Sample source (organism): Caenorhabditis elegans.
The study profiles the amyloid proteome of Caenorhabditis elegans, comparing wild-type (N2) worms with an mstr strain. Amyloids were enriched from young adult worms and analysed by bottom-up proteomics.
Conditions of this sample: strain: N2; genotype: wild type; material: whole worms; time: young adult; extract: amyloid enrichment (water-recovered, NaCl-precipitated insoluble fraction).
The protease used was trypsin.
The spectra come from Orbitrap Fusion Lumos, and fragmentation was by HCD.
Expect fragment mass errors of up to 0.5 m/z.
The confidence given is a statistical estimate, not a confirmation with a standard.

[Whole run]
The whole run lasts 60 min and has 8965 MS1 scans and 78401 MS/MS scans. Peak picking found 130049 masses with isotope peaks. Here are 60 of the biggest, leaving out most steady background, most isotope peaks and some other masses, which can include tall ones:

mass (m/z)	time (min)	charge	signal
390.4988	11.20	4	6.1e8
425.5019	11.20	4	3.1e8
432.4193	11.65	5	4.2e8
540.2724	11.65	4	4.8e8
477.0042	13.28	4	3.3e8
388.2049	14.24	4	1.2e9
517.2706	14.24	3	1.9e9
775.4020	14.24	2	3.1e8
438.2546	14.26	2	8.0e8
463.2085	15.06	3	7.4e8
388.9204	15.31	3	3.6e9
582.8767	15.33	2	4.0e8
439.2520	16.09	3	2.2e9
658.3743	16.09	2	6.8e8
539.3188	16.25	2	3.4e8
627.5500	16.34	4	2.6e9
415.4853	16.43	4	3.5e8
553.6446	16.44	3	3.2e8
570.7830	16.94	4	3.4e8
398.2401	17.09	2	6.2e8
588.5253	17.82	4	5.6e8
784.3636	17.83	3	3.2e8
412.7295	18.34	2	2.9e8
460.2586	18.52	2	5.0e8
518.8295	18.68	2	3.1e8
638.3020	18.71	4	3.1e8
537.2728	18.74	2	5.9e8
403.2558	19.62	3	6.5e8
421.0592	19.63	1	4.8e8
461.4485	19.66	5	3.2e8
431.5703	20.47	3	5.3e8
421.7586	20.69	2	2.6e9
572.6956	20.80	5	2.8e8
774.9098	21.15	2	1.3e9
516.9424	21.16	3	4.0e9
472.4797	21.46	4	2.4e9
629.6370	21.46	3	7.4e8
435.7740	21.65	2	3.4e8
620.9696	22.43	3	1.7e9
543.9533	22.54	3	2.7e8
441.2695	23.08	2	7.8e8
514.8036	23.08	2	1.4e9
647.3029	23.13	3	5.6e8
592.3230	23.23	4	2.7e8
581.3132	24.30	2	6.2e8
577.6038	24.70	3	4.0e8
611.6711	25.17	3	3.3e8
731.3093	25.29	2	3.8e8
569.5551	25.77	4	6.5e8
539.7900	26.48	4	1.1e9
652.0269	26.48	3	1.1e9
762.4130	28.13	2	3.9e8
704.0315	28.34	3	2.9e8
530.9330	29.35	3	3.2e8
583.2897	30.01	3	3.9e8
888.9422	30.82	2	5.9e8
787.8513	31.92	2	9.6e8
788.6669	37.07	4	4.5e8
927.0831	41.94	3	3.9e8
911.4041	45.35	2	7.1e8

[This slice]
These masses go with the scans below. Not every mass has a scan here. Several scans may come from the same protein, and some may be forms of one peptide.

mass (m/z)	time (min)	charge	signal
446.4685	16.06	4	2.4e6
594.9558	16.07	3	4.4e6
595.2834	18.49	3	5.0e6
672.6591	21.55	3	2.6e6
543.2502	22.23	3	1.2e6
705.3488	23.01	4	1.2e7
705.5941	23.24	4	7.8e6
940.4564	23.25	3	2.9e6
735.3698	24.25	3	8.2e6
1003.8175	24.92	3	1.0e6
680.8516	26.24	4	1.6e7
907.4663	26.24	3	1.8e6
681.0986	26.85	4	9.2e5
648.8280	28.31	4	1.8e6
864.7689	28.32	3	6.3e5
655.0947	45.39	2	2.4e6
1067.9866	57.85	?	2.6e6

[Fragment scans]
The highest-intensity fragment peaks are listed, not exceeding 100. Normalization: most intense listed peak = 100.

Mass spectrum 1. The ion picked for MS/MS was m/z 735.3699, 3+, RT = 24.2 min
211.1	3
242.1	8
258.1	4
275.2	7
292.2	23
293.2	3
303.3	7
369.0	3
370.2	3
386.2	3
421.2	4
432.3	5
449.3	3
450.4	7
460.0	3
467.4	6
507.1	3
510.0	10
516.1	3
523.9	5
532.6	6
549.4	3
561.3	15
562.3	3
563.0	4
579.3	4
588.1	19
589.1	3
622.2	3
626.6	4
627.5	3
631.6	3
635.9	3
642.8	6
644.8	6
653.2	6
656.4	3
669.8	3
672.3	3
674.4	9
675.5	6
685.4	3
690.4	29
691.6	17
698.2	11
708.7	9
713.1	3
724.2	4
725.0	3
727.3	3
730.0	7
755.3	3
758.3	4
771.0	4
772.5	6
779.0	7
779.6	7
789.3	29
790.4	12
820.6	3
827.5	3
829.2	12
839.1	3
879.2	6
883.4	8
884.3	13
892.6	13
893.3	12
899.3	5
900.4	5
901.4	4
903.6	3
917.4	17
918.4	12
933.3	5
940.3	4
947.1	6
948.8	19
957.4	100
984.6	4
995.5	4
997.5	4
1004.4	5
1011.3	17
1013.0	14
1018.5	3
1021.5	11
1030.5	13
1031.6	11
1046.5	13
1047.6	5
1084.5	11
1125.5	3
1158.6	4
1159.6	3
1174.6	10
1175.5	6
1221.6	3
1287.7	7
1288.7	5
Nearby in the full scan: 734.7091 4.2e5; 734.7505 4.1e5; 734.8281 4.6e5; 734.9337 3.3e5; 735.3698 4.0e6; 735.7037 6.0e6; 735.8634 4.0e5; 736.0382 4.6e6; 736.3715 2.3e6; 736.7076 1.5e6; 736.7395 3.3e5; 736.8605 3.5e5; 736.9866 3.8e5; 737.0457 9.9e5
Proposed sequence: YQEQVRELQLQVEEEQR, 0.99
From: Myosin-4 (unc-54, P02566)
Annotation:
- 292.2: b2
- 303.3: y2
- 421.2: b3
- 432.3: y3
- 523.9: b8^2
- 561.3: y4
- 562.3: y4 M+1
- 588.1: b9^2
- 672.3: y5-H2O
- 690.4: y5
- 708.7: b11^2
- 779.0: y12^2
- 789.3: y6
- 790.4: y6 M+1
- 892.6: y14^2
- 900.4: y7-NH3
- 901.4: y7-NH3 M+1
- 917.4: y7
- 918.4: y7 M+1
- 957.4: y15^2
- 1021.5: y16^2
- 1030.5: y8
- 1046.5: b8
- 1047.6: b8 M+1
- 1158.6: y9
- 1159.6: y9 M+1
- 1174.6: b9
- 1175.5: b9 M+1
- 1287.7: b10
- 1288.7: b10 M+1

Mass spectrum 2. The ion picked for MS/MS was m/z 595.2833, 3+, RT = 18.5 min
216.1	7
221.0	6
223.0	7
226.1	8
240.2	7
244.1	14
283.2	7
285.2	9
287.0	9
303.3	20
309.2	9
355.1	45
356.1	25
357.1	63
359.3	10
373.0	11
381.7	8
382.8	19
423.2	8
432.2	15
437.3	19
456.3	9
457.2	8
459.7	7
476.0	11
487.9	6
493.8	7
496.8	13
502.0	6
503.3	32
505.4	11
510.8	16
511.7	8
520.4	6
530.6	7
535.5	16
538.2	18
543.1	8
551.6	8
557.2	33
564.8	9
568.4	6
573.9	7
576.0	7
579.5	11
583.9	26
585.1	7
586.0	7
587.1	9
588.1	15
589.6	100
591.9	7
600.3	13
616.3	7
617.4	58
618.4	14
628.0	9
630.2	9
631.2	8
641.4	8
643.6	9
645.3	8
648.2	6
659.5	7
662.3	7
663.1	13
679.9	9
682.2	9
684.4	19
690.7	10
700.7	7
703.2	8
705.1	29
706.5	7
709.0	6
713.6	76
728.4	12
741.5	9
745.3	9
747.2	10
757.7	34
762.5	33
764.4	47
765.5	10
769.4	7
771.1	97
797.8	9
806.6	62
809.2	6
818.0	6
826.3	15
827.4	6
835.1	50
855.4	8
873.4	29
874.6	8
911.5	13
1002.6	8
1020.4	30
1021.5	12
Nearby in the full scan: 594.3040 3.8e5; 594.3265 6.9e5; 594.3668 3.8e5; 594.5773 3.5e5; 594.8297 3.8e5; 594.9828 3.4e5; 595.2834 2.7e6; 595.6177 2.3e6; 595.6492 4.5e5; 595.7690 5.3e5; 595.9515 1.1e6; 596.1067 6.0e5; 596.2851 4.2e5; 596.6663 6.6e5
Proposed sequence: N(deam)GADTREQFFNAEKR, 0.95
From: Myosin-4 (unc-54, P02566)
Annotation:
- 216.1: a3
- 226.1: b3-H2O
- 244.1: b3
- 285.2: y2-H2O
- 303.3: y2
- 359.3: b4
- 382.8: y6^2
- 432.2: y3 or a5
- 437.3: b8^2
- 456.3: y7^2
- 503.3: y4
- 510.8: b9^2
- 520.4: y8^2
- 557.2: y14^3
- 589.6: precursor-H2O^3
- 600.3: y5-NH3
- 616.3: b6
- 617.4: y5
- 618.4: y5 M+1
- 641.4: b11^2
- 663.1: y10^2
- 713.6: y11^2
- 741.5: b13^2
- 745.3: b7
- 764.4: y6
- 765.5: y6 M+1
- 771.1: y12^2
- 806.6: y13^2
- 835.1: y14^2
- 855.4: b8-H2O
- 873.4: b8
- 874.6: b8 M+1
- 911.5: y7
- 1020.4: b9
- 1021.5: b9 M+1

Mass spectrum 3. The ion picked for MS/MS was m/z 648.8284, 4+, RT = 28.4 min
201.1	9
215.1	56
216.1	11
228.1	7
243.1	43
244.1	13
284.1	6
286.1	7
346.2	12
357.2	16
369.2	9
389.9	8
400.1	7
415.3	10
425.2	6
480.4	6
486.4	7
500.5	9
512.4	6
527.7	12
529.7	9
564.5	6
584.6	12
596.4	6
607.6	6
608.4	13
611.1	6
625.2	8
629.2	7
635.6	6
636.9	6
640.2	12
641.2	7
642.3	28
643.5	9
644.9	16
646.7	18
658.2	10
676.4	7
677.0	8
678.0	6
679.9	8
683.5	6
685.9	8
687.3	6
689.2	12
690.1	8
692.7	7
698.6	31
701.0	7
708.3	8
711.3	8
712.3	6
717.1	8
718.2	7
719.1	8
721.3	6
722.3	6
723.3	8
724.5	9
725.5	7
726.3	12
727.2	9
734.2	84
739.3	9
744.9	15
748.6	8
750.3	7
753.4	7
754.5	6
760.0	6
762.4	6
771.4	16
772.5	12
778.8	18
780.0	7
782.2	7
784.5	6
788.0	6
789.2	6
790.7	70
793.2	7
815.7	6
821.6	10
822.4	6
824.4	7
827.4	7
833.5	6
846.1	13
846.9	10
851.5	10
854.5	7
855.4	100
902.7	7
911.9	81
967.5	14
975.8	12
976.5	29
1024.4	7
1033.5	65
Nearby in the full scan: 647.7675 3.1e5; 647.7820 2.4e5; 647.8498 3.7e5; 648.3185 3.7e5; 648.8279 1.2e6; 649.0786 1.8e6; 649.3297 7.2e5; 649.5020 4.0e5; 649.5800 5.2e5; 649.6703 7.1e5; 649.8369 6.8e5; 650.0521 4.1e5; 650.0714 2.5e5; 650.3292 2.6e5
Proposed sequence: LEGDINELEIALDHANKANADAQK, 0.99
From: Myosin-4 (unc-54, P02566)
Annotation:
- 215.1: a2
- 243.1: b2
- 346.2: y3
- 415.3: b4
- 584.6: y11^2
- 625.2: b6-NH3
- 642.3: b6
- 689.2: y19^3 or y13-H2O^2
- 698.6: y13^2
- 734.2: y14^2
- 753.4: b7-H2O
- 771.4: b7
- 790.7: y15^2
- 855.4: y16^2
- 911.9: y17^2
- 1033.5: y19^2

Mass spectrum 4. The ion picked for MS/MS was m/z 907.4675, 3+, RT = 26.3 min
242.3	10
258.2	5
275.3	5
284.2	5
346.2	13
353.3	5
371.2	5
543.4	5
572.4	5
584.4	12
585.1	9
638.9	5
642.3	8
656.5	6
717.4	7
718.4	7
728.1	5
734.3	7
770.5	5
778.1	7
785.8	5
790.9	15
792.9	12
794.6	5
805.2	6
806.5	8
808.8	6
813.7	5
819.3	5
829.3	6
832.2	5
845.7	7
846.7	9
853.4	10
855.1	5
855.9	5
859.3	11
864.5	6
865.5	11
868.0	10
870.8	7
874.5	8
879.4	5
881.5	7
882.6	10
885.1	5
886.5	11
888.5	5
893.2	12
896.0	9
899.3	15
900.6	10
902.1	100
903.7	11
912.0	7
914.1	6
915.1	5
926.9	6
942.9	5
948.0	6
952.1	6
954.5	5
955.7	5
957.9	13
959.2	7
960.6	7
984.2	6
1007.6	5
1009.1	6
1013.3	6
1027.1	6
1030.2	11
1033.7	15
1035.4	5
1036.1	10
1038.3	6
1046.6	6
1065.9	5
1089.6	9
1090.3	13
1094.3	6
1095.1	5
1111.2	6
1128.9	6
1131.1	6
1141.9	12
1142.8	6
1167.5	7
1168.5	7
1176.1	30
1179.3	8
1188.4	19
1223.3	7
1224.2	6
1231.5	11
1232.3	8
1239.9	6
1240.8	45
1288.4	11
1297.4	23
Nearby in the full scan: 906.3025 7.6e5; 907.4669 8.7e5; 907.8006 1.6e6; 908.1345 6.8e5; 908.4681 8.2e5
Compared with scan 3, this peptide measures about 128.10 Da heavier. The peaks in common include that scan's y3, y11^2, y15^2 and y16^2. Shifted by that mass: scan 3's b2 to 371.2 (b3 here), b4 to 543.4 (b5 here), b6 to 770.5 (b7 here), b7 to 899.3 (b8 here).
Proposed sequence: KLEGDINELEIALDHANKANADAQK, 0.99
From: Myosin-4 (unc-54, P02566)
Annotation:
- 242.3: b2
- 275.3: y2
- 346.2: y3
- 371.2: b3
- 543.4: b5
- 584.4: y11^2
- 656.5: b6
- 717.4: y7
- 770.5: b7
- 790.9: y15^2
- 855.1: y16^2
- 899.3: b8
- 1089.6: y20^2
- 1167.5: y11
- 1176.1: y22^2
- 1179.3: b22-H2O^2
- 1188.4: b22^2

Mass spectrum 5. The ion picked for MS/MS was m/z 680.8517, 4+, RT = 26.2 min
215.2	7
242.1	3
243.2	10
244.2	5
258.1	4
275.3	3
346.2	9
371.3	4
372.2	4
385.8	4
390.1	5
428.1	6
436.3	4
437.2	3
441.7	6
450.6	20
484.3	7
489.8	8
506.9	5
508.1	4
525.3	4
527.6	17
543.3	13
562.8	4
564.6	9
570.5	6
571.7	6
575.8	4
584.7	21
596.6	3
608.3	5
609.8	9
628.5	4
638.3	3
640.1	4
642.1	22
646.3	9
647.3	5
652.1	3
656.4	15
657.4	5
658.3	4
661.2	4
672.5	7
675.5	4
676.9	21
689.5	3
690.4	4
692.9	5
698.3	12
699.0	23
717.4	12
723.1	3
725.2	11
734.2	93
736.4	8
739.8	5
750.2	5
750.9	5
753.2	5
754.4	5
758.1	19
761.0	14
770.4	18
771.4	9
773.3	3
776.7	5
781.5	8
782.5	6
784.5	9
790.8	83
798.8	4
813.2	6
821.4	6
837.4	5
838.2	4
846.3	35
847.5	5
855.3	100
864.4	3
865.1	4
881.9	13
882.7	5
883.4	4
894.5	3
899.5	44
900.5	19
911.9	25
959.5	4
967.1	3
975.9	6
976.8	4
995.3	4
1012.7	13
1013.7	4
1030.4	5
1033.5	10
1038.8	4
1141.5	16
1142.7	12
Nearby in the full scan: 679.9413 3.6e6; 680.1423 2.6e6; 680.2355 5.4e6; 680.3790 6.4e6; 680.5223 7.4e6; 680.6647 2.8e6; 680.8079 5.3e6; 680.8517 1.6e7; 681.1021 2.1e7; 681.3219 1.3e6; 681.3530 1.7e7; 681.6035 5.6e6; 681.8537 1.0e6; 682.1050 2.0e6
The same neutral mass as scan 4, in a different charge state and at about the same time. Shared peaks include that scan's b6, b7, b8, y2, y3, y7, y15^2 and y16^2.
Proposed sequence: KLEGDINELEIALDHANKANADAQK, 0.99
From: Myosin-4 (unc-54, P02566)
Annotation:
- 242.1: b2
- 275.3: y2
- 346.2: y3
- 371.3: b3
- 450.6: b8^2
- 489.8: y14^3
- 525.3: b5-H2O
- 527.6: y15^3
- 543.3: b5
- 642.1: y12^2
- 646.3: y6
- 656.4: b6
- 657.4: b6 M+1
- 698.3: y13^2
- 717.4: y7
- 734.2: y14^2
- 770.4: b7
- 771.4: b7 M+1
- 781.5: y15-H2O^2
- 784.5: y22^3
- 790.8: y15^2
- 846.3: b15^2
- 855.3: y16^2
- 881.9: b16^2
- 899.5: b8
- 900.5: b8 M+1
- 911.9: y17^2
- 959.5: y9
- 1012.7: b9
- 1013.7: b9 M+1
- 1033.5: y19^2
- 1141.5: b10
- 1142.7: b10 M+1

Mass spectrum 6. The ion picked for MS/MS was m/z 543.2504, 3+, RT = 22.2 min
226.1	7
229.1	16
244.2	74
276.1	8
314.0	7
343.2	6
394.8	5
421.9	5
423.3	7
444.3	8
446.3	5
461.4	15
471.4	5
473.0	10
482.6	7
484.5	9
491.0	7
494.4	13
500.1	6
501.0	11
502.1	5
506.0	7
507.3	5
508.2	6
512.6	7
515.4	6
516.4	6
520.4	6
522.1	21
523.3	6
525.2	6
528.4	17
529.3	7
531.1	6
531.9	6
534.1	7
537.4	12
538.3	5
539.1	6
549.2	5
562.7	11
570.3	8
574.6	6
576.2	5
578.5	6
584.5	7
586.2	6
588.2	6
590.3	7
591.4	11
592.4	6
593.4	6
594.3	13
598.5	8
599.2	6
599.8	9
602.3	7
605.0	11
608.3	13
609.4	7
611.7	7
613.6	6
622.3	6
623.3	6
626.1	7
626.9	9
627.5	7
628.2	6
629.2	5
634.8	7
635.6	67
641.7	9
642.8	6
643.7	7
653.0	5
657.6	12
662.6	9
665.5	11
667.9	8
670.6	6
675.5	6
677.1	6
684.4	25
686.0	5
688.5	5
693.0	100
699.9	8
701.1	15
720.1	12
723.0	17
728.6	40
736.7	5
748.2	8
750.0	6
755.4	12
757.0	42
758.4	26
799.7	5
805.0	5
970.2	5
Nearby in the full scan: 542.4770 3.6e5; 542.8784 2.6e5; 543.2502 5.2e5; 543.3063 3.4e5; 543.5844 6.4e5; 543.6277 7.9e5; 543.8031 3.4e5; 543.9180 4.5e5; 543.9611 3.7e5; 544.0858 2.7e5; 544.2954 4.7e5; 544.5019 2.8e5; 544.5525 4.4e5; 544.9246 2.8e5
Against scan 2, this peptide measures about 156.10 Da lighter. The peaks in common include that scan's b3 and b11^2. Shifted by that mass, divided by the ion's charge: scan 2's y5 to 461.4 (y4 here), y6 to 608.3 (y5 here), y7 to 755.4 (y6 here), y11^2 to 635.6 (y10^2 here), y12^2 to 693.0 (y11^2 here).
Proposed sequence: N(deam)GADTREQFFNAEK, 0.95
From: Myosin-4 (unc-54, P02566)
Annotation:
- 244.2: b3
- 276.1: y2
- 461.4: y4
- 537.4: precursor-H2O^3
- 591.4: y5-NH3
- 608.3: y5
- 635.6: y10^2
- 641.7: b11^2
- 667.9: b12-H2O^2
- 693.0: y11^2
- 728.6: y12^2
- 755.4: y6
- 757.0: y13^2

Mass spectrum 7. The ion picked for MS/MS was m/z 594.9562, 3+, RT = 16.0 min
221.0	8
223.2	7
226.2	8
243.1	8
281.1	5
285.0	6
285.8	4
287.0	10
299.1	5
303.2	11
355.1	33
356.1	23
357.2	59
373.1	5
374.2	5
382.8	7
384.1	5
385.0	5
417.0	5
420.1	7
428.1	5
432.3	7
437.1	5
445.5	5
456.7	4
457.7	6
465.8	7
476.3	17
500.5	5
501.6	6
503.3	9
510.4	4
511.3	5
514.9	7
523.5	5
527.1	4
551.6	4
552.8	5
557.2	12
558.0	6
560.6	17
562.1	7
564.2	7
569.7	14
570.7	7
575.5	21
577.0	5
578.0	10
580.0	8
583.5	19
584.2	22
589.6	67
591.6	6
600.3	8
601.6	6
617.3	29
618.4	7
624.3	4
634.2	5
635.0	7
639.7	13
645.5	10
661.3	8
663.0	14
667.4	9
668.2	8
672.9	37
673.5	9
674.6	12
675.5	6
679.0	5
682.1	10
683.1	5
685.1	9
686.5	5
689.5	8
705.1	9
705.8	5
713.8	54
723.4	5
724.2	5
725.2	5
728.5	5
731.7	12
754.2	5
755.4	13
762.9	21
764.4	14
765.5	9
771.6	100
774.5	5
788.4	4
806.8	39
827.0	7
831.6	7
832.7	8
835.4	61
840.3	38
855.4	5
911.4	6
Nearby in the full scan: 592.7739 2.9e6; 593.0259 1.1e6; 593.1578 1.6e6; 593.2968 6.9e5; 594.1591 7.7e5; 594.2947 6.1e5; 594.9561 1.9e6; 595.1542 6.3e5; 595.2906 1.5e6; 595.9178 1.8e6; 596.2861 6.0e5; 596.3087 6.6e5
Against scan 2, this peptide measures about 0.98 Da lighter. The peaks in common include that scan's y5, y6, y7, y10^2, y11^2, y13^2, y14^2 and y14^3.
Proposed sequence: NGADTREQFFNAEKR, 0.98
From: Myosin-4 (unc-54, P02566)
Annotation:
- 243.1: b3
- 303.2: y2
- 432.3: y3
- 476.3: y11^3
- 503.3: y4
- 557.2: y14^3
- 584.2: b10^2
- 617.3: y5
- 618.4: y5 M+1
- 663.0: y10^2
- 667.4: b12-H2O^2
- 713.8: y11^2
- 764.4: y6
- 765.5: y6 M+1
- 806.8: y13^2
- 835.4: y14^2
- 911.4: y7

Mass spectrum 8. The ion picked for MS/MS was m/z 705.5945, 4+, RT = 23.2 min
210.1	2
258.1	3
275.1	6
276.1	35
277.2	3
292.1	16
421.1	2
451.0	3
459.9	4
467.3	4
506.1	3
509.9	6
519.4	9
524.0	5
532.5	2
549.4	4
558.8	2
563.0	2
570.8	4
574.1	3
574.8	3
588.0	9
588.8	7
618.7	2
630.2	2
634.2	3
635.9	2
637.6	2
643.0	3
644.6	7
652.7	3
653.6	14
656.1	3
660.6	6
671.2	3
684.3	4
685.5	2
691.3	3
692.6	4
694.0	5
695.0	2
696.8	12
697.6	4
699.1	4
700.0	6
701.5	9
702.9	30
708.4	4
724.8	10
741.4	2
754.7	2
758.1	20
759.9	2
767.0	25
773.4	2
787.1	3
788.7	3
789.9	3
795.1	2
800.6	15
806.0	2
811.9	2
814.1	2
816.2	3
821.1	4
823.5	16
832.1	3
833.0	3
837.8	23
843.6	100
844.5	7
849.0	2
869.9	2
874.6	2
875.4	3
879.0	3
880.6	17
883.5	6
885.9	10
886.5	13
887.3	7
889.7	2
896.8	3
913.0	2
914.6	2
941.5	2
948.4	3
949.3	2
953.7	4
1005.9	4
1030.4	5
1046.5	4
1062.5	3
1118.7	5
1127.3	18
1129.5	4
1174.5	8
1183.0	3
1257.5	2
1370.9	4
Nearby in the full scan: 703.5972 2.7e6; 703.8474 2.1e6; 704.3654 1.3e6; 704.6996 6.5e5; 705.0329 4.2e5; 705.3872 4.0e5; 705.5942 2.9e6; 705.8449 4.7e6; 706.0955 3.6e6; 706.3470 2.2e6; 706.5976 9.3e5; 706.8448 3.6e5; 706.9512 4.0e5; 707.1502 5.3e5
Against scan 1, this peptide measures about 615.26 Da heavier. Recurring here: that scan's b2, b3, b8, b9 and b9^2.
Proposed sequence: YQEQVRELQLQVEEEQRN(deam)GADTR, 0.95
From: Myosin-4 (unc-54, P02566)
Annotation:
- 276.1: y2
- 292.1: b2
- 421.1: b3
- 519.4: y5
- 588.0: b9^2
- 634.2: y6
- 653.6: y11^2
- 701.5: precursor-H2O^4
- 702.9: y12^2
- 724.8: y18^3
- 767.0: y13^2
- 800.6: y20^3
- 823.5: y14^2
- 837.8: y21-H2O^3 or y21-NH3^3
- 843.6: y21^3
- 886.5: y22^3 or b14^2
- 1046.5: b8
- 1127.3: y19-H2O^2
- 1174.5: b9

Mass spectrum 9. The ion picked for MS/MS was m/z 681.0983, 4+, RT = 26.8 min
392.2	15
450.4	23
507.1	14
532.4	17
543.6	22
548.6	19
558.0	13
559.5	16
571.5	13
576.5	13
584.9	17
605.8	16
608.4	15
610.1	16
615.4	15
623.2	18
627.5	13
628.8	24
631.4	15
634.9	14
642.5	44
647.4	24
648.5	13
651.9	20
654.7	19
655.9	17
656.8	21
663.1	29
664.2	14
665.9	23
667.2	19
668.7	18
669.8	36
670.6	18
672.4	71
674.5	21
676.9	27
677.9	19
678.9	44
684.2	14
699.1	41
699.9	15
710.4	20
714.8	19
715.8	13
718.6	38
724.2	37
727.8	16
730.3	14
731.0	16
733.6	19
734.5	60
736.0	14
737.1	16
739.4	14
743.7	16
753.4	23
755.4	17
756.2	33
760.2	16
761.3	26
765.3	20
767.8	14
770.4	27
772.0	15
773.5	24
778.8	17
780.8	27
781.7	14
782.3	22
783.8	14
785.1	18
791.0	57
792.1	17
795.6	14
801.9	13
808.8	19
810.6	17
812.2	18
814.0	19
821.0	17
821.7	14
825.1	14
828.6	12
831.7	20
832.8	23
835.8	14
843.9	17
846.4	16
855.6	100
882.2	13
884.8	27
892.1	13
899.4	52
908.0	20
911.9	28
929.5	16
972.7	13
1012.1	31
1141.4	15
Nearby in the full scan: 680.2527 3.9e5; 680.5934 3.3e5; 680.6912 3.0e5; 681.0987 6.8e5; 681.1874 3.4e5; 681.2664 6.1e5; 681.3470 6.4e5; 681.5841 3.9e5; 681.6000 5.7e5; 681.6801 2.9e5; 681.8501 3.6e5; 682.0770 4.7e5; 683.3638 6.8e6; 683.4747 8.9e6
Against scan 4, the neutral mass is about 0.98 Da heavier. Recurring here: scan 4's b7, b8, y15^2 and y16^2.
Proposed sequence: KLEGDINELEIALDHANKAN(deam)ADAQK, 0.85 or KLEGDINELEIALDHANKANADAQ(deam)K, 0.10
The peaks do not settle the modification site.
From: Myosin-4 (unc-54, P02566)
Annotation, taking the likeliest candidate:
- 532.4: y5
- 642.5: y12^2
- 647.4: y6
- 648.5: y6 M+1
- 699.1: y13^2
- 718.6: y7
- 734.5: y14^2
- 770.4: b7
- 791.0: y15^2
- 846.4: y8
- 855.6: y16^2
- 899.4: b8
- 911.9: y17^2

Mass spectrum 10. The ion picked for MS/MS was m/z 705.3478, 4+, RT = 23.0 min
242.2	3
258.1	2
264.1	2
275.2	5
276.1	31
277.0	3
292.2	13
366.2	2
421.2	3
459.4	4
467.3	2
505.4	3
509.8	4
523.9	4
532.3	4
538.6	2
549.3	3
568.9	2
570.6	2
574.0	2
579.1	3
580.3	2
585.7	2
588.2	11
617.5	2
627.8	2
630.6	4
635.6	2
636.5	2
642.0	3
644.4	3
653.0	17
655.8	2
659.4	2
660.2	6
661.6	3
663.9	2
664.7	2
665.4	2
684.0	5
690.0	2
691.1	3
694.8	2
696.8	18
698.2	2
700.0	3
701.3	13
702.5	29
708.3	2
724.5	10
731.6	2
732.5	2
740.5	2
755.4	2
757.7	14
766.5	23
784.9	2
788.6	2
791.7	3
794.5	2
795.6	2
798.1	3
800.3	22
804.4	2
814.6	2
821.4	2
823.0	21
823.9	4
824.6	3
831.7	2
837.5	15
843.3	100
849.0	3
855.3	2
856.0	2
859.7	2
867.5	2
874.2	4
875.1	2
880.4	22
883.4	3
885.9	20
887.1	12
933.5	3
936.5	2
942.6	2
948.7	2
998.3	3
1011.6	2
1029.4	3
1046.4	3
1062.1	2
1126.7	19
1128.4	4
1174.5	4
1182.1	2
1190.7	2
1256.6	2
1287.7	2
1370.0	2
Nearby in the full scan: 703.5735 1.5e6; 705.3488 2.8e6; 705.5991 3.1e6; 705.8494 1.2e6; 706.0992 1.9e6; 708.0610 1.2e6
Against scan 8, the neutral mass is about 0.99 Da lighter. The peaks in common include scan 8's b9, y2, y12^2, y13^2, y14^2, y18^3, y20^3 and y21^3.
Proposed sequence: YQEQVRELQLQVEEEQRNGADTR, 0.99
From: Myosin-4 (unc-54, P02566)
Annotation:
- 258.1: y2-H2O
- 276.1: y2
- 292.2: b2
- 421.2: b3
- 549.3: b4
- 588.2: y10^2 or b9^2
- 653.0: y11^2
- 702.5: y12^2
- 724.5: y18^3
- 766.5: y13^2
- 800.3: y20^3
- 823.0: y14^2
- 843.3: y21^3
- 885.9: y22^3
- 933.5: b7
- 1126.7: y19-H2O^2
- 1174.5: b9
- 1287.7: b10

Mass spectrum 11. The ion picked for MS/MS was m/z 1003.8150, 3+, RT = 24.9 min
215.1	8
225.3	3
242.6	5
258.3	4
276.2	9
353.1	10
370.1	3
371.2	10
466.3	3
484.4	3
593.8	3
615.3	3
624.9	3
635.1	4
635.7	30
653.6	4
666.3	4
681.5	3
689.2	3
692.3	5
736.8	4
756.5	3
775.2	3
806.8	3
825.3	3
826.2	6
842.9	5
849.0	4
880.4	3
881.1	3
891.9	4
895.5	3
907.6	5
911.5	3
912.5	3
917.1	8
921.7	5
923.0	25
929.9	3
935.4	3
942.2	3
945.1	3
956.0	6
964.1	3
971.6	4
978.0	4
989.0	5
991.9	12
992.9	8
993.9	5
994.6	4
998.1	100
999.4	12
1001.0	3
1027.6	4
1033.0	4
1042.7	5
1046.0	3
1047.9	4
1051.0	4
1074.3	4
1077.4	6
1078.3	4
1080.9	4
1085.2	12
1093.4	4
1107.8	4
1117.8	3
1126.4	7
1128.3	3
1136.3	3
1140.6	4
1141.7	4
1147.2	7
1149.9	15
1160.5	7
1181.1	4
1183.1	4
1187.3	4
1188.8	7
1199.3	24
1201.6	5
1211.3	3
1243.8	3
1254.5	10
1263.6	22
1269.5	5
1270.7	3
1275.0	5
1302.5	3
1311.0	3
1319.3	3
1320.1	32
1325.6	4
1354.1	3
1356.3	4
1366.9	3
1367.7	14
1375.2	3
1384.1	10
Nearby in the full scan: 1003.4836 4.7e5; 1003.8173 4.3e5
Compared with scan 6, this peptide measures about 1381.69 Da heavier. Shared peaks include scan 6's y2 and y10^2. Shifted by that mass, divided by the ion's charge: that scan's y11^2 to 1384.1 (y23^2 here).
Proposed sequence: ELQLQVEEEQRN(deam)GADTREQFFNAEK, 0.80 or ELQLQVEEEQ(deam)RNGADTREQFFNAEK, 0.05 or ELQLQ(deam)VEEEQRNGADTREQFFNAEK, 0.05
The peaks do not settle the modification site.
From: Myosin-4 (unc-54, P02566)
Annotation, taking the likeliest candidate:
- 215.1: a2
- 276.2: y2
- 353.1: b3-H2O
- 371.2: b3
- 635.7: y10^2
- 998.1: precursor-H2O^3
- 999.4: b17^2
- 1149.9: y19^2
- 1199.3: y20^2
- 1254.5: y21-H2O^2
- 1263.6: y21^2
- 1269.5: y10
- 1320.1: y22^2
- 1367.7: b23^2 or y11-NH3
- 1384.1: y23^2

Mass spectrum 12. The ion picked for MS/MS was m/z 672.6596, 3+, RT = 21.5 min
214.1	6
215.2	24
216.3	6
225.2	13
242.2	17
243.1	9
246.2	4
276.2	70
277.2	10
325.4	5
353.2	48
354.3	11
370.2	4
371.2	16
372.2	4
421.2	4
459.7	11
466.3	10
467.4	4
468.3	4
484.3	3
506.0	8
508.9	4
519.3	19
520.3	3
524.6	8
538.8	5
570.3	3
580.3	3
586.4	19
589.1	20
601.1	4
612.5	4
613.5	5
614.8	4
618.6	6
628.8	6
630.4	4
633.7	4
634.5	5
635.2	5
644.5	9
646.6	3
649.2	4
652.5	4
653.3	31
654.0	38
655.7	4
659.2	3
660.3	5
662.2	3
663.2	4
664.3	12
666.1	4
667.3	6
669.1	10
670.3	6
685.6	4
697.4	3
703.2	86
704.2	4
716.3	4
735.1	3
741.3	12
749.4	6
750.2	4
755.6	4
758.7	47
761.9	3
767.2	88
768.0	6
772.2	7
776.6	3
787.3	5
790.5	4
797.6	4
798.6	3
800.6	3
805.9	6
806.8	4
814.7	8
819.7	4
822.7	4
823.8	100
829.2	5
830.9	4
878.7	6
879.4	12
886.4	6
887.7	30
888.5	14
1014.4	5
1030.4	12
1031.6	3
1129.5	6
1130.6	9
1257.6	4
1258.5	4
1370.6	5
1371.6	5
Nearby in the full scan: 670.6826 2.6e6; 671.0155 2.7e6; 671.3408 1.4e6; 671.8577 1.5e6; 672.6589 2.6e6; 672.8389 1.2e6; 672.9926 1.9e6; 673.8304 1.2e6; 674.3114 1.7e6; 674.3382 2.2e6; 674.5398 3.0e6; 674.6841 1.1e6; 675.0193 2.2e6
Compared with scan 8, this peptide measures about 803.39 Da lighter. Recurring here: that scan's y2, y5, y11^2, y12^2, y13^2 and y14^2. Shifted by that mass: scan 8's b9 to 371.2 (b3 here).
Proposed sequence: ELQLQVEEEQRN(deam)GADTR, 0.90
From: Myosin-4 (unc-54, P02566)
Annotation:
- 215.2: a2
- 225.2: b2-H2O
- 276.2: y2
- 353.2: b3-H2O
- 354.3: b3-H2O M+1
- 371.2: b3
- 372.2: b3 M+1
- 459.7: y8^2
- 466.3: b4-H2O
- 484.3: b4
- 519.3: y5
- 520.3: y5 M+1
- 589.1: y10^2
- 612.5: b5
- 644.5: y11-H2O^2
- 653.3: y11^2
- 703.2: y12^2
- 749.4: b12^2
- 767.2: y13^2
- 790.5: y7
- 823.8: y14^2
- 887.7: y15^2

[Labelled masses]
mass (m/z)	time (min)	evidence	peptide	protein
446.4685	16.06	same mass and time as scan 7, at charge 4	NGADTREQFFNAEKR	unc-54
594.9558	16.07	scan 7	NGADTREQFFNAEKR	unc-54
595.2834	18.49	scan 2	N(deam)GADTREQFFNAEKR	unc-54
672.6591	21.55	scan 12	ELQLQVEEEQRN(deam)GADTR	unc-54
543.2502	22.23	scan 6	N(deam)GADTREQFFNAEK	unc-54
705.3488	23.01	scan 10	YQEQVRELQLQVEEEQRNGADTR	unc-54
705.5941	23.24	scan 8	YQEQVRELQLQVEEEQRN(deam)GADTR	unc-54
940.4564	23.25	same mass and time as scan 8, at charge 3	YQEQVRELQLQVEEEQRN(deam)GADTR	unc-54
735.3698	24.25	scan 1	YQEQVRELQLQVEEEQR	unc-54
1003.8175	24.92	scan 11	ELQLQVEEEQRN(deam)GADTREQFFNAEK (site uncertain)	unc-54
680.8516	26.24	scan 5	KLEGDINELEIALDHANKANADAQK	unc-54
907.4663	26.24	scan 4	KLEGDINELEIALDHANKANADAQK	unc-54
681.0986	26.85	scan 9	KLEGDINELEIALDHANKAN(deam)ADAQK (site uncertain)	unc-54
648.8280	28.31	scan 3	LEGDINELEIALDHANKANADAQK	unc-54
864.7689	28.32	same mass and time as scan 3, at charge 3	LEGDINELEIALDHANKANADAQK	unc-54
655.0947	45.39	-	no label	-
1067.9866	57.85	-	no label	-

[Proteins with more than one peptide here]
- Scans 1, 2, 3, 4, 5, 6, 7, 8, 9, 10, 11 and 12: 8 peptides of Myosin-4 (unc-54, P02566). These scans cover residues 1626-1650 and 1655-1686 of its 1963 residues.